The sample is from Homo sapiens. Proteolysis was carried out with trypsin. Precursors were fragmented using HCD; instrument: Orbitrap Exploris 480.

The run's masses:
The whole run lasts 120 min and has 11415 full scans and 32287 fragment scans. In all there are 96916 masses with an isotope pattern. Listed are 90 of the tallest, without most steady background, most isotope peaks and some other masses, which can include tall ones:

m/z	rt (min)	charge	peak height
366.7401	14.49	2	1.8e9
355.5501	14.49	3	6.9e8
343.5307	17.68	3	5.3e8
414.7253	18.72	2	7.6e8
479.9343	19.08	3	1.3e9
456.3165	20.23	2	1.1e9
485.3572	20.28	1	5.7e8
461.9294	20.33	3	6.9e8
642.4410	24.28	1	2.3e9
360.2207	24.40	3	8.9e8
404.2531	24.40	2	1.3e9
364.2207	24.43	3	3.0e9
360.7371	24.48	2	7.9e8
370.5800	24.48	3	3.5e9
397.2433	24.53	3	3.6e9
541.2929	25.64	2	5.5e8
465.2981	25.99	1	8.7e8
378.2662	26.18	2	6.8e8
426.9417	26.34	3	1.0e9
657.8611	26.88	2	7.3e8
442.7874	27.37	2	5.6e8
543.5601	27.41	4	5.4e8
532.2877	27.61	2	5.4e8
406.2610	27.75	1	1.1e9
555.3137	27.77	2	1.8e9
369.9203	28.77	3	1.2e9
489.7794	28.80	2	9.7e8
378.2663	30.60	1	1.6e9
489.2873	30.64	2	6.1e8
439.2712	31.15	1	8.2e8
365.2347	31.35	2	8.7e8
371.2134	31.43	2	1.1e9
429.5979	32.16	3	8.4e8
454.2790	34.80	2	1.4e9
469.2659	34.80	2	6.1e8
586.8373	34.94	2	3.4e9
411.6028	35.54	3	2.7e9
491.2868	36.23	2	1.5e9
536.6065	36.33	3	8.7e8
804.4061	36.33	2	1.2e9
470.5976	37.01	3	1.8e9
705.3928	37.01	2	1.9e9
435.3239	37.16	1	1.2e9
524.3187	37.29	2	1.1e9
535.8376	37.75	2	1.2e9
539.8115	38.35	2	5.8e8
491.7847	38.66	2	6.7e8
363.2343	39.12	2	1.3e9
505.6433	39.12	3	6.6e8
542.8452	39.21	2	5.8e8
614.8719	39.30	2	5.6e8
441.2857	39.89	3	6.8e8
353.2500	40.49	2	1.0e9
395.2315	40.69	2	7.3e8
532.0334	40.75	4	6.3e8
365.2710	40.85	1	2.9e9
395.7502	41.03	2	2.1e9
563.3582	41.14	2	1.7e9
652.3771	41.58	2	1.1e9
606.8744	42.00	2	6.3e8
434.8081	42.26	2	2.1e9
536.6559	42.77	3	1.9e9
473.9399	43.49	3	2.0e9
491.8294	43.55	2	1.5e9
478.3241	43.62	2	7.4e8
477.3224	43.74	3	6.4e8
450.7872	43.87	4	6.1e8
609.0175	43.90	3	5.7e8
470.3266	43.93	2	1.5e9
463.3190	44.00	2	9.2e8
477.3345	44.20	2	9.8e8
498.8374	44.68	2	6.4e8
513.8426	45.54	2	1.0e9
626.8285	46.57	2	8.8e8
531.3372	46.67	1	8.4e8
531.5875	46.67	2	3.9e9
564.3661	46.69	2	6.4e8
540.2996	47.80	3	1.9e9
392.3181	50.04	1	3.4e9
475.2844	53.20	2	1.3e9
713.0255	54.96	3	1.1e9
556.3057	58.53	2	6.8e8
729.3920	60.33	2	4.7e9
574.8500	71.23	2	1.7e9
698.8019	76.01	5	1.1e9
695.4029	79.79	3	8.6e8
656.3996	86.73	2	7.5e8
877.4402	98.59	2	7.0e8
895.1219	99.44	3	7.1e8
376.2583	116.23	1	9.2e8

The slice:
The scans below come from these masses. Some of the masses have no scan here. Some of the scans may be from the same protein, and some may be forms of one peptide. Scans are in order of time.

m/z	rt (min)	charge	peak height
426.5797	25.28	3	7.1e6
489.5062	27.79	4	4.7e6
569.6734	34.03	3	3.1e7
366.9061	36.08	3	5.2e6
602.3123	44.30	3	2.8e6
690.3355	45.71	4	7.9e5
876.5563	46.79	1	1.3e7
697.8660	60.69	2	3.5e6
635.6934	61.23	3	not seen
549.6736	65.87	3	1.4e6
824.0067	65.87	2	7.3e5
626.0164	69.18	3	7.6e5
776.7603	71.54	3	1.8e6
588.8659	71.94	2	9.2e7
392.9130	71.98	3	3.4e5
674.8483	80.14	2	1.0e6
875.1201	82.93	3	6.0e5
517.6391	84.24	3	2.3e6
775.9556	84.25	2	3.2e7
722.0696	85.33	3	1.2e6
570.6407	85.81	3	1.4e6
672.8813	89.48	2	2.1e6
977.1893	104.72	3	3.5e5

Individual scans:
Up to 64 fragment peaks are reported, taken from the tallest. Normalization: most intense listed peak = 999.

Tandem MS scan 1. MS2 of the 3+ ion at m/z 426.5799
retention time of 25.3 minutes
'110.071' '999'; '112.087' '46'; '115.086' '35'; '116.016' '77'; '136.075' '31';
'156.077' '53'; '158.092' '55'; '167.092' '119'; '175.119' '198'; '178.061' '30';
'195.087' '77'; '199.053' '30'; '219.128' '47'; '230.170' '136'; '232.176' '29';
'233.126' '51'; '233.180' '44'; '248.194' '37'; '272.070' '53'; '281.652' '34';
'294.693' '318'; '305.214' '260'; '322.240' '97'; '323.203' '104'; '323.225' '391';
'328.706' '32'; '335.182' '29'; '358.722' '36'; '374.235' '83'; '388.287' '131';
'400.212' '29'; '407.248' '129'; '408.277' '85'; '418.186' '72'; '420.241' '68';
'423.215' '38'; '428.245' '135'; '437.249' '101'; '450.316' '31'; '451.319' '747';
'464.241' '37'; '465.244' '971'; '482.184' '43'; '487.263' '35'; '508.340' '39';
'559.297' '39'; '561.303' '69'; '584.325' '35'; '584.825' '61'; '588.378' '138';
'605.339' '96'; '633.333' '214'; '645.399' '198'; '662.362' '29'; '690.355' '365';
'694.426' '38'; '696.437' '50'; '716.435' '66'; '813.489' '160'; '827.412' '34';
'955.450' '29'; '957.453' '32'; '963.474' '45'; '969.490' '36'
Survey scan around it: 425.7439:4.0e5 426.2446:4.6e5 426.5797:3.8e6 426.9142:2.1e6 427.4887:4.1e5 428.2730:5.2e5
First choice: no confident match

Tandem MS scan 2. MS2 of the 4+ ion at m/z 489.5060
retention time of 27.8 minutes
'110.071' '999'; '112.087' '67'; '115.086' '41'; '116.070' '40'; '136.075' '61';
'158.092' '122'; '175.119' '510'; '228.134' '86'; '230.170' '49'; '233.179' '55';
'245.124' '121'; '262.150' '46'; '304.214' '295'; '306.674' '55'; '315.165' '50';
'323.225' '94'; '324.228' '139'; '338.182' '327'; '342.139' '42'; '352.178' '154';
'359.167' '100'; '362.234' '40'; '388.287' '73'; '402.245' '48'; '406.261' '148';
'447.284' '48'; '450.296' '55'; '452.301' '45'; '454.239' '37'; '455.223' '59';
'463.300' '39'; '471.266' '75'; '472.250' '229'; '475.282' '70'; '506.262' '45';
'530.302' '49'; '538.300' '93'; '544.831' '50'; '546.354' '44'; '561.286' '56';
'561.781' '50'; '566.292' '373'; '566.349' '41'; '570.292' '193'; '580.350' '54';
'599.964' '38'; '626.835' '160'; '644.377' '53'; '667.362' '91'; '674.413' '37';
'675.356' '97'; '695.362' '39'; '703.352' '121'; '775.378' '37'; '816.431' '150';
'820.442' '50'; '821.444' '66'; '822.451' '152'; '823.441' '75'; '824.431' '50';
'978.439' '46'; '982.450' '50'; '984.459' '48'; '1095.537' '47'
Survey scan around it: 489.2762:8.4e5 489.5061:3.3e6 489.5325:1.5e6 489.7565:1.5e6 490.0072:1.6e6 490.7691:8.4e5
First choice: [+304.2071]-TC[+57.0215]HIQEC[+57.0215]DK[+304.2071]R
Probability: 99%
Lower-ranked matches: none close
Annotation: 110.07 = immonium H, 175.12 = y1, 566.29 = b2, 304.21 = y2^2+, 570.29 = y6^2+, 626.84 = y7^2+, 352.18 = b3^2+, 816.43 = b4, 406.26 = b1, 158.09 = y1-17, 703.35 = b3, 675.36 = a3, 538.30 = a2, 112.09 = immonium R-17, 561.29 = y6-18^2+, 561.78 = y6-17^2+, 506.26 = y5^2+, 695.36 = y8^2+, 775.38 = y9^2+

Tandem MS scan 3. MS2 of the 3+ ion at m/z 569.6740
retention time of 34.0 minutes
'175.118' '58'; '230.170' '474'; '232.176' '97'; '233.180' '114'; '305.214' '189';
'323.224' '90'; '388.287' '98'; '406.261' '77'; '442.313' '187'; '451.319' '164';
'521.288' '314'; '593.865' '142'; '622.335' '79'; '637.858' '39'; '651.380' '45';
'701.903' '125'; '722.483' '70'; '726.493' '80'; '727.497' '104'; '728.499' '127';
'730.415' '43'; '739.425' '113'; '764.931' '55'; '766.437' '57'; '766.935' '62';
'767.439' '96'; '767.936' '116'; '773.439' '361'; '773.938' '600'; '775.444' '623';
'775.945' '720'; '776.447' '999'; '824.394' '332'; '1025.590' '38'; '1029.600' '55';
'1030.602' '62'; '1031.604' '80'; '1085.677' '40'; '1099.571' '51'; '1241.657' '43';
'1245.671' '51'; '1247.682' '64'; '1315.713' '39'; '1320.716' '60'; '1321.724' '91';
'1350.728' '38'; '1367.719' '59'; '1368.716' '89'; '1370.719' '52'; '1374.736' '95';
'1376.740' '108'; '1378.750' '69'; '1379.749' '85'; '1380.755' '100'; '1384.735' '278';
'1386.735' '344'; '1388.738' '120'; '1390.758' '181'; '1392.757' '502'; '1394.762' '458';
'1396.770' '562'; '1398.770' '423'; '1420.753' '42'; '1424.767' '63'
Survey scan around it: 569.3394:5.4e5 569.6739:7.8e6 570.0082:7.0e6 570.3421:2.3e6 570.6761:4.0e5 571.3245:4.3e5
First choice: [+304.2071]-TDTSDK[+304.2071]K[+304.2071]
Probability: 90%
Lower-ranked matches: none close
Annotation: 824.39 = b5, 521.29 = b2, 305.21 = tag ion, 442.31 = y2^2+, 451.32 = y1, 593.87 = y5^2+, 622.34 = b3, 406.26 = b1, 651.38 = y6^2+, 1085.68 = y4

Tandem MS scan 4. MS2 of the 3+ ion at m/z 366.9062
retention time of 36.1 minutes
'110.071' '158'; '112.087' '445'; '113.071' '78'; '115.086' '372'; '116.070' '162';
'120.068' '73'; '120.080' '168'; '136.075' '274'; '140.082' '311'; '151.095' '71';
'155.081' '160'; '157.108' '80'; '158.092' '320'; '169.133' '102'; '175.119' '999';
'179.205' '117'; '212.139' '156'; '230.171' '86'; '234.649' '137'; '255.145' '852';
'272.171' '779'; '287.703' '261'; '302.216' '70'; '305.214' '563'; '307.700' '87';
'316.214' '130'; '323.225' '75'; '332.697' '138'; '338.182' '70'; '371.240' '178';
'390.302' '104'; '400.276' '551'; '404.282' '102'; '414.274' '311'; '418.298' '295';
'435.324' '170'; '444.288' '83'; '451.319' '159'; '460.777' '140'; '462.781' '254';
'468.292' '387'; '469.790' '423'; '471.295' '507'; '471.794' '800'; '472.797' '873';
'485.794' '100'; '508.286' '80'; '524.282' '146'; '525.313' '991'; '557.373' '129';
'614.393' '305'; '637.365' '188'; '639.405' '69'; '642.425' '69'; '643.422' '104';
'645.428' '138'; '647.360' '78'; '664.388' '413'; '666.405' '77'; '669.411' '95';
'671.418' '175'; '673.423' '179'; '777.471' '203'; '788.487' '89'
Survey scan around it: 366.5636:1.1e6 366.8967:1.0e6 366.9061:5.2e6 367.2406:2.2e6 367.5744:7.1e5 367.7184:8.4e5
First choice: [+304.2071]-LRGPVPR
Probability: 99%
Lower-ranked matches: none close
Annotation: 175.12 = y1, 525.31 = y5, 255.15 = y2-17, 272.17 = y2, 305.21 = tag ion, 112.09 = immonium R-17, 664.39 = y6-17, 468.29 = y4, 158.09 = y1-17, 414.27 = b5^2+, 614.39 = b3-17, 418.30 = b1, 287.70 = b2^2+, 371.24 = y3, 155.08 = GP internal, 332.70 = y6-17^2+, 234.65 = y4^2+, 316.21 = b3^2+, 557.37 = b2-17, 390.30 = a1, 307.70 = b3-17^2+, 508.29 = y5-17, 157.11 = y1-18

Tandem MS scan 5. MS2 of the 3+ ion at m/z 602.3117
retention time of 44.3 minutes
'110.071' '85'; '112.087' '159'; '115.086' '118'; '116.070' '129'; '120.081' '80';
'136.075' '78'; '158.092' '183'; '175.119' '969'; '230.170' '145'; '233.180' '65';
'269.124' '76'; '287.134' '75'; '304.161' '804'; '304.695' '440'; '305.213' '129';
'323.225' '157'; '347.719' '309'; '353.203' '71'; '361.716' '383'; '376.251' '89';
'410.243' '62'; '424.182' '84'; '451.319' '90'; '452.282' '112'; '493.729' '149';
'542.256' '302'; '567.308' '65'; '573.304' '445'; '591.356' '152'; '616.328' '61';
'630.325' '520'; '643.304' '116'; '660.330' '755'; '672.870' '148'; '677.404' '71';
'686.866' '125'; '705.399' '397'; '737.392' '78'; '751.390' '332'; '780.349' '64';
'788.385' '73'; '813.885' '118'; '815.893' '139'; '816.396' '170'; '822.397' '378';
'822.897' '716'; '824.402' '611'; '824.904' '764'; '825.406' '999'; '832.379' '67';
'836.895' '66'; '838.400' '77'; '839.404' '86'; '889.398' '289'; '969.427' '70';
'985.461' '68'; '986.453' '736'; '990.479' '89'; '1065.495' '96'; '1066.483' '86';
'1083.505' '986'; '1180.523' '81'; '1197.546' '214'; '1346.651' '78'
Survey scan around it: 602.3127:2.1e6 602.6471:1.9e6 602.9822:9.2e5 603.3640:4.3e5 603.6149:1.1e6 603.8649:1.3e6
First choice: [+304.2071]-FRNPPGGDNLEER
Probability: 99%
Lower-ranked matches: none close
Annotation: 1083.51 = y10, 175.12 = y1, 304.16 = y2, 660.33 = y5, 986.45 = y9, 630.33 = b9^2+, 573.30 = b8^2+, 304.70 = b2^2+, 705.40 = b3-17, 361.72 = b3^2+, 751.39 = b11^2+, 542.26 = y10^2+, 889.40 = y8, 1197.55 = y11, 158.09 = y1-17, 112.09 = immonium R-17, 591.36 = b2-17, 493.73 = y9^2+, 305.21 = tag ion, 686.87 = b10^2+, 643.30 = y5-17, 452.28 = b1, 1065.50 = y10-18, 1066.48 = y10-17, 424.18 = PPGGD internal, 1180.52 = y11-17, 120.08 = immonium F, 287.13 = y2-17, 353.20 = b3-17^2+, 969.43 = y9-17, 832.38 = y7, 410.24 = b4^2+

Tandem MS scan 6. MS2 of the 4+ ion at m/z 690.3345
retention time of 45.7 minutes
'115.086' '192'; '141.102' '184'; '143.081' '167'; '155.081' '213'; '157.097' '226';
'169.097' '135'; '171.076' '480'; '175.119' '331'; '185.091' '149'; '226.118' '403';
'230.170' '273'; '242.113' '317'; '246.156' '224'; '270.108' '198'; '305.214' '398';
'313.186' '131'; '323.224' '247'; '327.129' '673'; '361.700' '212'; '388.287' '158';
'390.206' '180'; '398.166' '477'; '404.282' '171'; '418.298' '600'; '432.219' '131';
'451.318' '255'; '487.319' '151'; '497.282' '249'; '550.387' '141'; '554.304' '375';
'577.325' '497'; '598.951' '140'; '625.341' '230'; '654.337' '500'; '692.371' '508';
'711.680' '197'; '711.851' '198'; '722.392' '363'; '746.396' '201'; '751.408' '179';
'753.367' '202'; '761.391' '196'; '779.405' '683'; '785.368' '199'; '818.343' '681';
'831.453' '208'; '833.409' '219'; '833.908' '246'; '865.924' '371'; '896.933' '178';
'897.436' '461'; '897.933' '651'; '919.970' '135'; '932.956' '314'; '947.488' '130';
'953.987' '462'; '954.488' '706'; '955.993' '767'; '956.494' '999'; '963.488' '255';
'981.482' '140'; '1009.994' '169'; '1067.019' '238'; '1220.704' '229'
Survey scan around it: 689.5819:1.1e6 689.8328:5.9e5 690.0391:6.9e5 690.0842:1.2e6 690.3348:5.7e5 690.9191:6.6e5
First choice: [+304.2071]-LC[+57.0215]NSPSPQM[+15.9949]N[+0.9840]GK[+304.2071]PC[+57.0215]EGEAR with an M+1 precursor
Probability: 90%
Lower-ranked matches: none close
Annotation: 779.41 = b4, 818.34 = y7, 418.30 = b1, 692.37 = b3, 654.34 = y9^2+, 305.21 = tag ion, 175.12 = y1, 963.49 = b6, 246.16 = y2, 753.37 = y11-64^2+, 785.37 = y11^2+, 711.85 = y10^2+, 761.39 = b4-18, 751.41 = a4, 598.95 = y13^3+, 432.22 = y4

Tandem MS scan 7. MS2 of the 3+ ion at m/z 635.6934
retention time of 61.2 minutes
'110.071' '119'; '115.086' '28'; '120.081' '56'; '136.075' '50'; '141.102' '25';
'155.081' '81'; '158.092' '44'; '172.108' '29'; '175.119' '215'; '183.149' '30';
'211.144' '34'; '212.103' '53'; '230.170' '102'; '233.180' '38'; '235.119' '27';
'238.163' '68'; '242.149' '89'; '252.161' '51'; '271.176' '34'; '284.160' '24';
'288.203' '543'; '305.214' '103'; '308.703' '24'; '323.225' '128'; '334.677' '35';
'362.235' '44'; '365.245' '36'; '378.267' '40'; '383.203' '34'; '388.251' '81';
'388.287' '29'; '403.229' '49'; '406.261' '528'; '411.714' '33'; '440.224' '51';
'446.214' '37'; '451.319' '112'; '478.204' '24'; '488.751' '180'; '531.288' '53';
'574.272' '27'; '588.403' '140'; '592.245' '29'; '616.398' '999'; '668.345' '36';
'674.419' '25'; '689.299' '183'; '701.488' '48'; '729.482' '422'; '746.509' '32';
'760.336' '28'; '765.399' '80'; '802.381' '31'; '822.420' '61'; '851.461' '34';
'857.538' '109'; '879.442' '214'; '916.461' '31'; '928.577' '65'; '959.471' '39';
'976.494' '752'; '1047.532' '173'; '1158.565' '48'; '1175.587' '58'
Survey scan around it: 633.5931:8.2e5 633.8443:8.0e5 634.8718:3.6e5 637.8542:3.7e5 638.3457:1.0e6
First choice: [+304.2071]-TPLLQAPGGPHQDLR with an M+1 precursor
Probability: 99%
Lower-ranked matches: none close
Annotation: 616.40 = b3, 976.49 = y9, 288.20 = y2, 406.26 = b1, 729.48 = b4, 175.12 = y1, 879.44 = y8, 488.75 = y9^2+, 1047.53 = y10, 588.40 = a3, 110.07 = immonium H, 857.54 = b5, 305.21 = tag ion, 242.15 = LQ internal, 155.08 = PG internal, 765.40 = y6, 928.58 = b6, 822.42 = y7, 1175.59 = y11, 531.29 = y4, 212.10 = PGG internal, 440.22 = y8^2+, 403.23 = y3, 701.49 = a4, 1158.57 = y11-17, 158.09 = y1-17, 378.27 = a1, 959.47 = y9-17, 446.21 = PGGPH internal, 668.35 = y5, 334.68 = y5^2+, 271.18 = y2-17, 211.14 = PL internal, 383.20 = y6^2+, 411.71 = y7^2+, 183.15 = PL-28 internal, 235.12 = PH internal, 574.27 = PGGPHQ internal, 478.20 = PHQD internal

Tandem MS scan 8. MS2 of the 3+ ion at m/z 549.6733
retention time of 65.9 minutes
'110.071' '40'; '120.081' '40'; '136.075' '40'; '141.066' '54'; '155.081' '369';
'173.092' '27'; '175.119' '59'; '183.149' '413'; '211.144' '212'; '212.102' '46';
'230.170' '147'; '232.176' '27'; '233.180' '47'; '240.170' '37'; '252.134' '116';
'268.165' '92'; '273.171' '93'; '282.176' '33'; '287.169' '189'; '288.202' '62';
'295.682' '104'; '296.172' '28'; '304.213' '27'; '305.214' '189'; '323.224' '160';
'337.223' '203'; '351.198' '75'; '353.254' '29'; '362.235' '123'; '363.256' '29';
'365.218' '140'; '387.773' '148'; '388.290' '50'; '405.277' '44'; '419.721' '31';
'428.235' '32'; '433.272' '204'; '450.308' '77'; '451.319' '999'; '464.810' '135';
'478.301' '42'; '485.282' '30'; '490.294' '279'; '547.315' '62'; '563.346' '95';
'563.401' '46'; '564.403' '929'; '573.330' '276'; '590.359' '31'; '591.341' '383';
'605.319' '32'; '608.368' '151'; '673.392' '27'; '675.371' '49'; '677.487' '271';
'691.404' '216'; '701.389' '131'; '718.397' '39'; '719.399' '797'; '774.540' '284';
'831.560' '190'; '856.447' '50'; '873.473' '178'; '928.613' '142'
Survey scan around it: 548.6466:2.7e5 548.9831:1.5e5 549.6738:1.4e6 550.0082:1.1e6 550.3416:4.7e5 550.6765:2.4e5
First choice: [+304.2071]-GAGTQPGPLLK[+304.2071]
Probability: 99%
Lower-ranked matches: none close
Annotation: 451.32 = y1, 564.40 = y2, 719.40 = b5, 183.15 = PL-28 internal, 591.34 = b4, 155.08 = PG internal, 774.54 = y4, 490.29 = b3, 573.33 = b4-18, 677.49 = y3, 691.40 = a5, 211.14 = PL internal, 433.27 = b2, 831.56 = y5, 305.21 = tag ion, 873.47 = b7, 387.77 = y4^2+, 928.61 = y6, 365.22 = PGPL internal, 464.81 = y6^2+, 701.39 = b5-18, 362.24 = b1, 252.13 = PGP internal, 563.35 = a4, 268.17 = GPL internal, 856.45 = b7-17, 405.28 = a2, 478.30 = PGPLL internal

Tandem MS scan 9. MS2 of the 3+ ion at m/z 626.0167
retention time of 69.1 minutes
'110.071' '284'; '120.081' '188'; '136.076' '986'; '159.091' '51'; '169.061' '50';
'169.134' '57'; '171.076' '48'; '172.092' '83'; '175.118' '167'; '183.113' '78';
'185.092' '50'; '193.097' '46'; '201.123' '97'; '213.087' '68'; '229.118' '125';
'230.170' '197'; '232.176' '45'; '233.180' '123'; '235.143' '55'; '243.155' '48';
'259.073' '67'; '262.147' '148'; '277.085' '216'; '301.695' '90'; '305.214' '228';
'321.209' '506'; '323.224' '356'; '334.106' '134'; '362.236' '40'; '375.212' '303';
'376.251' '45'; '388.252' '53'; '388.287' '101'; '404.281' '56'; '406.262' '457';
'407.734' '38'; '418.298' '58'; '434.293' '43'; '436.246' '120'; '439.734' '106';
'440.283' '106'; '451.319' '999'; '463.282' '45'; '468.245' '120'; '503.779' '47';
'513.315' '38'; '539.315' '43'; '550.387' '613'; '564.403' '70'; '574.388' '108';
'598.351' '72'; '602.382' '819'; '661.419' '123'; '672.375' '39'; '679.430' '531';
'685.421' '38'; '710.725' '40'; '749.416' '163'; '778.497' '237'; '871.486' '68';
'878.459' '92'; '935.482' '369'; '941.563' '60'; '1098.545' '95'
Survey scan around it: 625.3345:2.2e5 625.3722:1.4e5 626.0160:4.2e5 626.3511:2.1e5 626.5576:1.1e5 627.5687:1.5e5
First choice: [+304.2071]-TPVM[+15.9949]EGYVEVK[+304.2071]
Probability: 99%
Lower-ranked matches: none close
Annotation: 451.32 = y1, 136.08 = immonium Y, 602.38 = b3, 550.39 = y2, 679.43 = y3, 406.26 = b1, 935.48 = b6, 778.50 = y4, 305.21 = tag ion, 277.09 = M[+15.9949]E internal, 749.42 = b4, 334.11 = M[+15.9949]EG internal, 229.12 = VE internal, 661.42 = y3-18, 574.39 = a3, 201.12 = VE-28 internal, 1098.55 = b7, 878.46 = b5, 871.49 = b6-64, 259.07 = M[+15.9949]E-18 internal, 941.56 = y5, 434.29 = y1-17, 685.42 = b4-64

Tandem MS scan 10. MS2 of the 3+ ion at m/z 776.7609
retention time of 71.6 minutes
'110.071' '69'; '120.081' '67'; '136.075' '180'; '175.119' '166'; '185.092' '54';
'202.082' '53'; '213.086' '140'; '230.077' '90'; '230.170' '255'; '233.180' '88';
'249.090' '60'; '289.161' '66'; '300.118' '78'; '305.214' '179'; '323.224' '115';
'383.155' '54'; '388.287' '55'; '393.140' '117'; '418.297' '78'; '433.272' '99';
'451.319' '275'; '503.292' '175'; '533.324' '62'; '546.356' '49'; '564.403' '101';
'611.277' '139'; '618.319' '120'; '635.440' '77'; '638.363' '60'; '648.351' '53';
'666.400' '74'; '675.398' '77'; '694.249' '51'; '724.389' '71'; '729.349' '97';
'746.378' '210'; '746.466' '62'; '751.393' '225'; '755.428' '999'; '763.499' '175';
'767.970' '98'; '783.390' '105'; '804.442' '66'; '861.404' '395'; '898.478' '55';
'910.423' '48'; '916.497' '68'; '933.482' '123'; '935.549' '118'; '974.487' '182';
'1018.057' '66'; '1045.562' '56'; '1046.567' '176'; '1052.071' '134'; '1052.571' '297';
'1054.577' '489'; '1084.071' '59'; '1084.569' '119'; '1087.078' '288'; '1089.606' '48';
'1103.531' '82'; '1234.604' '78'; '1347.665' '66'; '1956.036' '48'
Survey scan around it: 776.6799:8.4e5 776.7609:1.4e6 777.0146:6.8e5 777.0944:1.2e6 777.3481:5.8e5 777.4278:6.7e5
First choice: [+304.2071]-QLEEELRTM[+15.9949]DQALK[+304.2071]
Probability: 99%
Lower-ranked matches: none close
Annotation: 755.43 = precursor-64^3+, 451.32 = y1, 305.21 = tag ion, 1046.57 = b6, 763.50 = y4, 933.48 = b5, 783.39 = b10^2+, 564.40 = y2, 433.27 = b1, 675.40 = b3, 635.44 = y3, 804.44 = b4, 746.47 = y4-17, 546.36 = b2

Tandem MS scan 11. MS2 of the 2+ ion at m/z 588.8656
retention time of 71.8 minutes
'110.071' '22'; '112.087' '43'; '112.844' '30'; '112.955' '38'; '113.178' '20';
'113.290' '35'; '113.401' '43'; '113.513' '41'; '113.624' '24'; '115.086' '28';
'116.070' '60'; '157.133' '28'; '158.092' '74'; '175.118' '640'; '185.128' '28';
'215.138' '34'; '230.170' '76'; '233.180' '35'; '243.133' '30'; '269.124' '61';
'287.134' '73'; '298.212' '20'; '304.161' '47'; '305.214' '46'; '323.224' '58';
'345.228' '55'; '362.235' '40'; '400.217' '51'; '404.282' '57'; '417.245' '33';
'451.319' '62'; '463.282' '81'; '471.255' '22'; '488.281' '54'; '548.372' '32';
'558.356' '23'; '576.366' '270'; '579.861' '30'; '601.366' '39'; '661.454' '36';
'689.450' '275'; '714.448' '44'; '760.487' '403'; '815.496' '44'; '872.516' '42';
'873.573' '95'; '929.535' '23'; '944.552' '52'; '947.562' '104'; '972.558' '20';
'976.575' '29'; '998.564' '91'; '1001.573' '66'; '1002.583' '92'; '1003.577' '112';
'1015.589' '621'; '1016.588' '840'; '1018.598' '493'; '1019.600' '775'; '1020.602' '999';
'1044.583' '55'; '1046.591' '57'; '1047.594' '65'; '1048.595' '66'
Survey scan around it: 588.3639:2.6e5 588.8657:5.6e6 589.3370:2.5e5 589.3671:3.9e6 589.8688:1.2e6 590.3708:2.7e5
First choice: [+304.2071]-GTLLALER
Probability: 99%
Lower-ranked matches: none close
Annotation: 175.12 = y1, 760.49 = b5, 689.45 = b4, 576.37 = b3, 873.57 = b6, 463.28 = b2, 158.09 = y1-17, 287.13 = y2-17, 488.28 = y4, 400.22 = y3-17, 304.16 = y2, 305.21 = tag ion, 815.50 = y7, 714.45 = y6, 112.09 = immonium R-17, 362.24 = b1, 601.37 = y5, 661.45 = a4, 417.25 = y3, 548.37 = a3, 579.86 = precursor-18^2+, 558.36 = b3-18, 471.26 = y4-17, 298.21 = LLA internal

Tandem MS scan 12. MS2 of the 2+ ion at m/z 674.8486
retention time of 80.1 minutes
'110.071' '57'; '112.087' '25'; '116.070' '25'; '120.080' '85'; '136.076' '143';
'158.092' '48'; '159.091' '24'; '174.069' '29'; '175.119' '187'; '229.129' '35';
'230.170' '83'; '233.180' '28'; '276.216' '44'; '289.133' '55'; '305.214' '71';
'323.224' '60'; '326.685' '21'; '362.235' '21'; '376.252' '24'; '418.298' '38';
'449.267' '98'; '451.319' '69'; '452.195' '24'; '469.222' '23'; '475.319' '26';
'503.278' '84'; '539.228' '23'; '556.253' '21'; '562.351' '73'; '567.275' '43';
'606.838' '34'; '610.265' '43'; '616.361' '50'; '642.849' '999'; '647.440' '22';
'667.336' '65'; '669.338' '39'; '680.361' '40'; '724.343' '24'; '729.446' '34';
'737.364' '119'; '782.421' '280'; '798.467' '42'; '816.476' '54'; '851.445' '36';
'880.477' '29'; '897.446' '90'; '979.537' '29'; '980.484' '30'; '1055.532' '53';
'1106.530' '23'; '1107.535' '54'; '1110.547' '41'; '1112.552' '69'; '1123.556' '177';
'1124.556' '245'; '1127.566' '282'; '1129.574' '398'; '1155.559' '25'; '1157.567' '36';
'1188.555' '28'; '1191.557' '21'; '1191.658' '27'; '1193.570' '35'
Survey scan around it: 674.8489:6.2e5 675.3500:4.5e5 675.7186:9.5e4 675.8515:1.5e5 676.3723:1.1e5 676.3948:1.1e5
First choice: [+304.2071]-M[+15.9949]DILSYMR
Probability: 99%
Lower-ranked matches: none close
Annotation: 642.85 = precursor-64^2+, 782.42 = y6, 175.12 = y1, 136.08 = immonium Y, 897.45 = y7, 503.28 = b2-64, 305.21 = tag ion, 289.13 = y2-17, 816.48 = b5-64, 616.36 = b3-64, 158.09 = y1-17, 567.28 = b2, 680.36 = b3, 669.34 = y5, 729.45 = b4-64, 880.48 = b5, 979.54 = b6-64, 112.09 = immonium R-17, 452.20 = y3-17, 469.22 = y3, 539.23 = y4-17, 556.25 = y4

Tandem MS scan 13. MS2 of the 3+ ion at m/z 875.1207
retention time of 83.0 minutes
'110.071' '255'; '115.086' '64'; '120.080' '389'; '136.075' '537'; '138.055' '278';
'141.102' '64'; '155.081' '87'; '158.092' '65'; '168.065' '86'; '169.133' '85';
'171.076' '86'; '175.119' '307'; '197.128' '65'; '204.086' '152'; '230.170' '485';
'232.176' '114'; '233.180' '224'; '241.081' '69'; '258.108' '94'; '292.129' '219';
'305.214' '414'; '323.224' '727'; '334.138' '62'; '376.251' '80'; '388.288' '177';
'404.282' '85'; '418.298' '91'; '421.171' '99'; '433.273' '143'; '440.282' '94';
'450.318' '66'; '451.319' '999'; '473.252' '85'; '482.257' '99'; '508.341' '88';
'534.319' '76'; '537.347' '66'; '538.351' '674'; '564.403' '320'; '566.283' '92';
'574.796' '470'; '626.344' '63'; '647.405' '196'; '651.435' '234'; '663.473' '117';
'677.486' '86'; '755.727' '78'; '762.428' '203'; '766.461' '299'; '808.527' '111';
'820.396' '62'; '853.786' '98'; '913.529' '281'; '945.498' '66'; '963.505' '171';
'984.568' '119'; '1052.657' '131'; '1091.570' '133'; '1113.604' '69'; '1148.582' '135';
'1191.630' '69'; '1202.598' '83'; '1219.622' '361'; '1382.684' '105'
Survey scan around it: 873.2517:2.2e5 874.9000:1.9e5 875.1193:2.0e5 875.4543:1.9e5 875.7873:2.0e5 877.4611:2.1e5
First choice: [+304.2071]-QTIDNSQGAYQEAFDISK[+304.2071]
Probability: 99%
Lower-ranked matches: none close
Annotation: 451.32 = y1, 538.35 = y2, 136.08 = immonium Y, 305.21 = tag ion, 120.08 = immonium F, 1219.62 = b9, 766.46 = y4, 913.53 = y5, 651.44 = y3, 292.13 = YQ internal, 762.43 = b4, 647.41 = b3, 963.51 = b6, 433.27 = b1, 1148.58 = b8, 1091.57 = b7, 984.57 = y6, 1382.68 = b10, 421.17 = YQE internal, 258.11 = QE internal, 1202.60 = b9-17, 534.32 = b2, 1191.63 = a9, 1113.60 = y7, 945.50 = b6-18, 334.14 = AFD internal

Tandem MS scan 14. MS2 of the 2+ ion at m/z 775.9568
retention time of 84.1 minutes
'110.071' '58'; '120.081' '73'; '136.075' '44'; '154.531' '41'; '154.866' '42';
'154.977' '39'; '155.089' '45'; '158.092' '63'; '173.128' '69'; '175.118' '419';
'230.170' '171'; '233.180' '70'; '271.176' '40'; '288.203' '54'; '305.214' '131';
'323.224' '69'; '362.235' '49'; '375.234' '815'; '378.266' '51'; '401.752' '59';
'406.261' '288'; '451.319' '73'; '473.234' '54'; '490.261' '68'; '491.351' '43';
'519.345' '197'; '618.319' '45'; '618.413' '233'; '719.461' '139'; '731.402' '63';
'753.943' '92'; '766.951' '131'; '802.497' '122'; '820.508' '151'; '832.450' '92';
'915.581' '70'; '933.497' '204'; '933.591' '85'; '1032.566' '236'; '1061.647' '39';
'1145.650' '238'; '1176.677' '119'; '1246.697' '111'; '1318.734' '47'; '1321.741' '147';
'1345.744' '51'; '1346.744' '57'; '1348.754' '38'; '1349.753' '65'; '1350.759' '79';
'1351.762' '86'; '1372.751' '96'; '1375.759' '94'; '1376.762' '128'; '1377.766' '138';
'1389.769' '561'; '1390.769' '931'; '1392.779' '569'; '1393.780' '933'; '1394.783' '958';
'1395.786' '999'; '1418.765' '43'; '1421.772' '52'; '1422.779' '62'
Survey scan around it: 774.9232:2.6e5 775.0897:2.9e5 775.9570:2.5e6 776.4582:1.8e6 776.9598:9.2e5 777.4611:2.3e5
First choice: [+304.2071]-TIVTTLQDSIR
Probability: 99%
Lower-ranked matches: none close
Annotation: 375.23 = y3, 175.12 = y1, 406.26 = b1, 1145.65 = y10, 1032.57 = y9, 618.41 = b3, 933.50 = y8, 519.35 = b2, 820.51 = b5, 719.46 = b4, 305.21 = tag ion, 766.95 = precursor-18^2+, 802.50 = b5-18, 1176.68 = b8, 832.45 = y7, 933.59 = b6, 915.58 = b6-18, 490.26 = y4, 731.40 = y6, 158.09 = y1-17, 473.23 = y4-17, 288.20 = y2, 378.27 = a1, 618.32 = y5, 491.35 = a2, 271.18 = y2-17, 1061.65 = b7

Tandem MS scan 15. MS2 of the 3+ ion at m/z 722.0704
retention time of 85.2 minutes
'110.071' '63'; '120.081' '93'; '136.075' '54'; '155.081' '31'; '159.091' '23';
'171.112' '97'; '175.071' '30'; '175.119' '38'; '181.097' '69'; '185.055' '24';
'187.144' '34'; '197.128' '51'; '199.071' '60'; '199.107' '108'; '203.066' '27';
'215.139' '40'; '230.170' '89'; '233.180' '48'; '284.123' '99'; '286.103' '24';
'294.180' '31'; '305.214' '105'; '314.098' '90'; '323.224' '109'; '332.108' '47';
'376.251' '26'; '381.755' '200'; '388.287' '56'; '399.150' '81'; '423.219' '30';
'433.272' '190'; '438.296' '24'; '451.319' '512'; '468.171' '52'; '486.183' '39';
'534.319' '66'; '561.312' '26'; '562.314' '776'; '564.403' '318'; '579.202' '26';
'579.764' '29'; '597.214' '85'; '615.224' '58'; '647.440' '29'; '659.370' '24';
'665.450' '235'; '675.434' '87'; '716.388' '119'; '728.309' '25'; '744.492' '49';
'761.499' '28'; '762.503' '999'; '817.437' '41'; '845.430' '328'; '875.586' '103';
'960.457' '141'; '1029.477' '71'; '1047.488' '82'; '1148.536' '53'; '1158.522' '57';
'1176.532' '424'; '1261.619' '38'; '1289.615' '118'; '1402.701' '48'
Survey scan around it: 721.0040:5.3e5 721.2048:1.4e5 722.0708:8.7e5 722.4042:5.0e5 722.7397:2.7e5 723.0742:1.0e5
First choice: [+304.2071]-QEPGEN[+0.9840]SEILPTLK[+304.2071]
Probability: 99%
Lower-ranked matches: none close
Annotation: 762.50 = y4, 562.31 = b2, 451.32 = y1, 1176.53 = b8, 845.43 = b5, 564.40 = y2, 665.45 = y3, 381.76 = y4^2+, 433.27 = b1, 960.46 = b6, 716.39 = b4, 1289.62 = b9, 199.11 = PT internal, 305.21 = tag ion, 875.59 = y5, 284.12 = EPG internal, 171.11 = PT-28 internal, 314.10 = EN[+0.9840]S-18 internal, 1047.49 = b7, 399.15 = PGEN[+0.9840] internal, 1029.48 = b7-18, 181.10 = PT-18 internal, 534.32 = a2, 615.22 = PGEN[+0.9840]SE internal, 1158.52 = b8-18, 1148.54 = a8, 197.13 = TL-18 internal, 744.49 = y4-18, 1402.70 = b10, 332.11 = EN[+0.9840]S internal, 817.44 = a5, 215.14 = TL internal, 486.18 = PGEN[+0.9840]S internal, 1261.62 = a9, 187.14 = TL-28 internal, 155.08 = PG internal, 175.07 = N[+0.9840]S-28 internal, 647.44 = y3-18, 203.07 = N[+0.9840]S internal, 438.30 = y5^2+, 185.06 = N[+0.9840]S-18 internal, 659.37 = b3

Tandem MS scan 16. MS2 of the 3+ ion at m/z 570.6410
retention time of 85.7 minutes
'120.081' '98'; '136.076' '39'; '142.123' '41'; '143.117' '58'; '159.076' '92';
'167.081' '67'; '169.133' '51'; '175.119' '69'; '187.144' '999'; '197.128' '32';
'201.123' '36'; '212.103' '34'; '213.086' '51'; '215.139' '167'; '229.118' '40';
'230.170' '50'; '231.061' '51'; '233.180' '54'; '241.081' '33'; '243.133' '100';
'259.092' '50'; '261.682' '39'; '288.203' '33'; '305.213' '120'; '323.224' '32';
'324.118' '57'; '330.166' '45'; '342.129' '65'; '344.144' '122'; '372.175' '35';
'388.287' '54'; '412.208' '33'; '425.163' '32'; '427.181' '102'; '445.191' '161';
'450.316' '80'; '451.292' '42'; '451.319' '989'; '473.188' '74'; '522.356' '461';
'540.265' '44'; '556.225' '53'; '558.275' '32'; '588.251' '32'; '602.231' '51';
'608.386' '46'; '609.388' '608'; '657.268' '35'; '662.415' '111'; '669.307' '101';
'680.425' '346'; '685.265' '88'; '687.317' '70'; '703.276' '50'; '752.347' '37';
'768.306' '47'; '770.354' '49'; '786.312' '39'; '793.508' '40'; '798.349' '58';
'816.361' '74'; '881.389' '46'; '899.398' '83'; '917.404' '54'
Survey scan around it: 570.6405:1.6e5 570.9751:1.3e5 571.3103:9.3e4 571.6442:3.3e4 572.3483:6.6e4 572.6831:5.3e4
First choice: TIDDLEETLASAK[+304.2071]
Probability: 99%
Lower-ranked matches: none close
Annotation: 187.14 = a2, 451.32 = y1, 609.39 = y3, 522.36 = y2, 680.43 = y4, 215.14 = b2, 445.19 = b4, 344.14 = IDD internal, 305.21 = tag ion, 662.42 = y4-18, 427.18 = b4-18, 669.31 = b6-18, 243.13 = LE internal, 159.08 = AS internal, 899.40 = b8-18, 473.19 = DDLE internal, 816.36 = b7, 687.32 = b6, 798.35 = b7-18, 917.40 = b8, 231.06 = DD internal, 259.09 = EE internal, 330.17 = b3, 540.27 = b5-18, 793.51 = y5, 229.12 = ID internal, 261.68 = y2^2+, 201.12 = ID-28 internal, 372.18 = LEE internal, 241.08 = EE-18 internal, 197.13 = b2-18, 558.28 = b5

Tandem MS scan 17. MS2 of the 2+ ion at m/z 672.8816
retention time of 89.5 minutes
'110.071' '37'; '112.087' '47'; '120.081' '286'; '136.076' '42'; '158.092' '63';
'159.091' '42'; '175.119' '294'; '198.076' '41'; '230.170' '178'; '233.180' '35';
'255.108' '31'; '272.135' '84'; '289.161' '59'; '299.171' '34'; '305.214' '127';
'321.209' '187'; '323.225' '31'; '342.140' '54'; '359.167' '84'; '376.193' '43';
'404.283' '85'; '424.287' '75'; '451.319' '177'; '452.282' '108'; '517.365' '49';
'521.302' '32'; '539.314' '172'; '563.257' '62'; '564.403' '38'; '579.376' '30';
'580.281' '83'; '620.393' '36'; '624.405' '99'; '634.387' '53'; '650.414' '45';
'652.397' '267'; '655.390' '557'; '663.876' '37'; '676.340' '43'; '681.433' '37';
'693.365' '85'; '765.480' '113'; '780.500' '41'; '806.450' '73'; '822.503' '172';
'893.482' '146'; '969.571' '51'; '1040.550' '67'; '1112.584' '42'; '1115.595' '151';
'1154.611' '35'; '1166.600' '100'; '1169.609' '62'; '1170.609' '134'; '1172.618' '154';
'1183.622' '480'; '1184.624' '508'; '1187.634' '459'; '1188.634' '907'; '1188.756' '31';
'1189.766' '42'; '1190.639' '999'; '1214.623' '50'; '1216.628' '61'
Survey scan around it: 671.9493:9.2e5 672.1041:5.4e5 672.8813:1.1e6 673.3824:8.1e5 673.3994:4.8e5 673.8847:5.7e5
First choice: [+304.2071]-FSIIGFSNR
Probability: 99%
Lower-ranked matches: none close
Annotation: 175.12 = y1, 120.08 = immonium F, 652.40 = b3, 539.31 = b2, 822.50 = b5, 893.48 = y8, 305.21 = tag ion, 765.48 = b4, 452.28 = b1, 624.41 = a3, 693.37 = y6, 359.17 = y3-17, 272.14 = y2-17, 580.28 = y5, 424.29 = a1, 806.45 = y7, 158.09 = y1-17, 563.26 = y5-17, 289.16 = y2, 634.39 = b3-18, 969.57 = b6, 112.09 = immonium R-17, 376.19 = y3, 676.34 = y6-17, 663.88 = precursor-18^2+, 521.30 = b2-18

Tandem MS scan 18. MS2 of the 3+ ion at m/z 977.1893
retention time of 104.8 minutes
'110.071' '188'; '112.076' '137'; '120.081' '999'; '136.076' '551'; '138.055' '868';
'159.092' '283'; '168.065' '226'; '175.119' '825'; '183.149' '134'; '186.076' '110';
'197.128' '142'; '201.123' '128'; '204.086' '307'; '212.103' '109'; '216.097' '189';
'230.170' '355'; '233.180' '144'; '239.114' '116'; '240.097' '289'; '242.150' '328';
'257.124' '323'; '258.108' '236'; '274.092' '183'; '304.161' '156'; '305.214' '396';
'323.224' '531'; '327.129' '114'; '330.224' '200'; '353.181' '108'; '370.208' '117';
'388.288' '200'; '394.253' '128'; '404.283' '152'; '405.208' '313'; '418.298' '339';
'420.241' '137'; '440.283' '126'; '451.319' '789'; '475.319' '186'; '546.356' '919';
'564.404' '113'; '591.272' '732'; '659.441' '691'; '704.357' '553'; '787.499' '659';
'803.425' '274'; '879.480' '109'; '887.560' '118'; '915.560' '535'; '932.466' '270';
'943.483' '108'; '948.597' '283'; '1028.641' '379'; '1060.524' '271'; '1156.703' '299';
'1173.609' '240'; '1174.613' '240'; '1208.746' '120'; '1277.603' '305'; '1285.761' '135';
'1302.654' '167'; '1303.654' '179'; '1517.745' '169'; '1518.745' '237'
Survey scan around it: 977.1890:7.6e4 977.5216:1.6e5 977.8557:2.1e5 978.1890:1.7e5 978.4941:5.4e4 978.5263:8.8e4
First choice: [+304.2071]-LGALQQLQQQSQELQEVLGETER
Probability: 99%
Lower-ranked matches: none close
Annotation: 546.36 = b3, 175.12 = y1, 591.27 = y5, 659.44 = b4, 787.50 = b5, 704.36 = y6, 915.56 = b6, 305.21 = tag ion, 1028.64 = b7, 418.30 = b1, 242.15 = LQ internal, 257.12 = QQ internal, 405.21 = y3, 1156.70 = b8, 240.10 = QE-18 internal, 803.43 = y7, 1060.52 = y9, 932.47 = y8, 1173.61 = y10, 1174.61 = y10 iso1, 1518.75 = y13 iso1, 258.11 = QE internal, 216.10 = QS internal, 475.32 = b2, 1303.65 = y11 iso1, 1517.75 = y13, 1302.65 = y11, 304.16 = y2, 887.56 = a6, 370.21 = LQQ internal

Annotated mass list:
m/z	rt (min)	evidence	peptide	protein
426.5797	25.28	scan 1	unknown	-
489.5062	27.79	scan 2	[+304.2071]-TC[+57.0215]HIQEC[+57.0215]DK[+304.2071]R	THBS1
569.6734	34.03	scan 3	[+304.2071]-TDTSDK[+304.2071]K[+304.2071]	YWHAQ
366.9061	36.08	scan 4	[+304.2071]-LRGPVPR	ITIH5
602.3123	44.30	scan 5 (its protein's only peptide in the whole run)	[+304.2071]-FRNPPGGDNLEER	TMEM30A (rests on one peptide)
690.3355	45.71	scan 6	[+304.2071]-LC[+57.0215]NSPSPQM[+15.9949]N[+0.9840]GK[+304.2071]PC[+57.0215]EGEAR with an M+1 precursor	THBS1
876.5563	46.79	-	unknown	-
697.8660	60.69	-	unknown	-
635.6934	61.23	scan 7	[+304.2071]-TPLLQAPGGPHQDLR with an M+1 precursor	TCIRG1
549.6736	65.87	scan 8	[+304.2071]-GAGTQPGPLLK[+304.2071]	ITIH5
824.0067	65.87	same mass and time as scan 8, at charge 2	[+304.2071]-GAGTQPGPLLK[+304.2071]	ITIH5
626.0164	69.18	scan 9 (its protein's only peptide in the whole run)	[+304.2071]-TPVM[+15.9949]EGYVEVK[+304.2071]	LOXL2 (rests on one peptide)
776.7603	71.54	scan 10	[+304.2071]-QLEEELRTM[+15.9949]DQALK[+304.2071]	TPM2 (or a close relative)
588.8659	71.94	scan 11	[+304.2071]-GTLLALER	THBS1
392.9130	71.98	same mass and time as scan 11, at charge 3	[+304.2071]-GTLLALER	THBS1
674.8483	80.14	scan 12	[+304.2071]-M[+15.9949]DILSYMR	GPX3
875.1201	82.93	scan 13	[+304.2071]-QTIDNSQGAYQEAFDISK[+304.2071]	YWHAQ
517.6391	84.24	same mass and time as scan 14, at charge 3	[+304.2071]-TIVTTLQDSIR	THBS1
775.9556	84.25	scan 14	[+304.2071]-TIVTTLQDSIR	THBS1
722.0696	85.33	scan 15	[+304.2071]-QEPGEN[+0.9840]SEILPTLK[+304.2071]	GPX3
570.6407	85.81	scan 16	TIDDLEETLASAK[+304.2071]	TPM2 (or a close relative)
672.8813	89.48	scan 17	[+304.2071]-FSIIGFSNR	ITIH5
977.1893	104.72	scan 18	[+304.2071]-LGALQQLQQQSQELQEVLGETER	TCIRG1

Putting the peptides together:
- Scans 2, 6, 11 and 14: 4 peptides of Thrombospondin-1 (THBS1, P07996). These scans cover residues 102-109, 289-299, 422-431 and 461-479 of its 1170 residues.
- Scans 3 and 13: 2 peptides of 14-3-3 protein theta (YWHAQ, P27348). These scans cover residues 69-75 and 140-157 of its 245 residues.
- Scans 4, 8 and 17: 3 peptides of Inter-alpha-trypsin inhibitor heavy chain H5 (ITIH5, Q86UX2). These scans cover residues 331-339, 623-629 and 654-664 of its 942 residues.
- Scans 7 and 18: 2 peptides of V-type proton ATPase 116 kDa subunit a 3 (TCIRG1, Q13488). These scans cover residues 152-166 and 254-276 of its 830 residues.
- Scans 10 and 16: 2 peptides of Isoform 2 of Tropomyosin beta chain (TPM2, P07951-2). These scans cover residues 192-205 and 252-264 of its 284 residues. Each could also come from a close relative.
- Scans 12 and 15: 2 peptides of Glutathione peroxidase 3 (GPX3, P22352). These scans cover residues 107-120 and 209-216 of its 226 residues.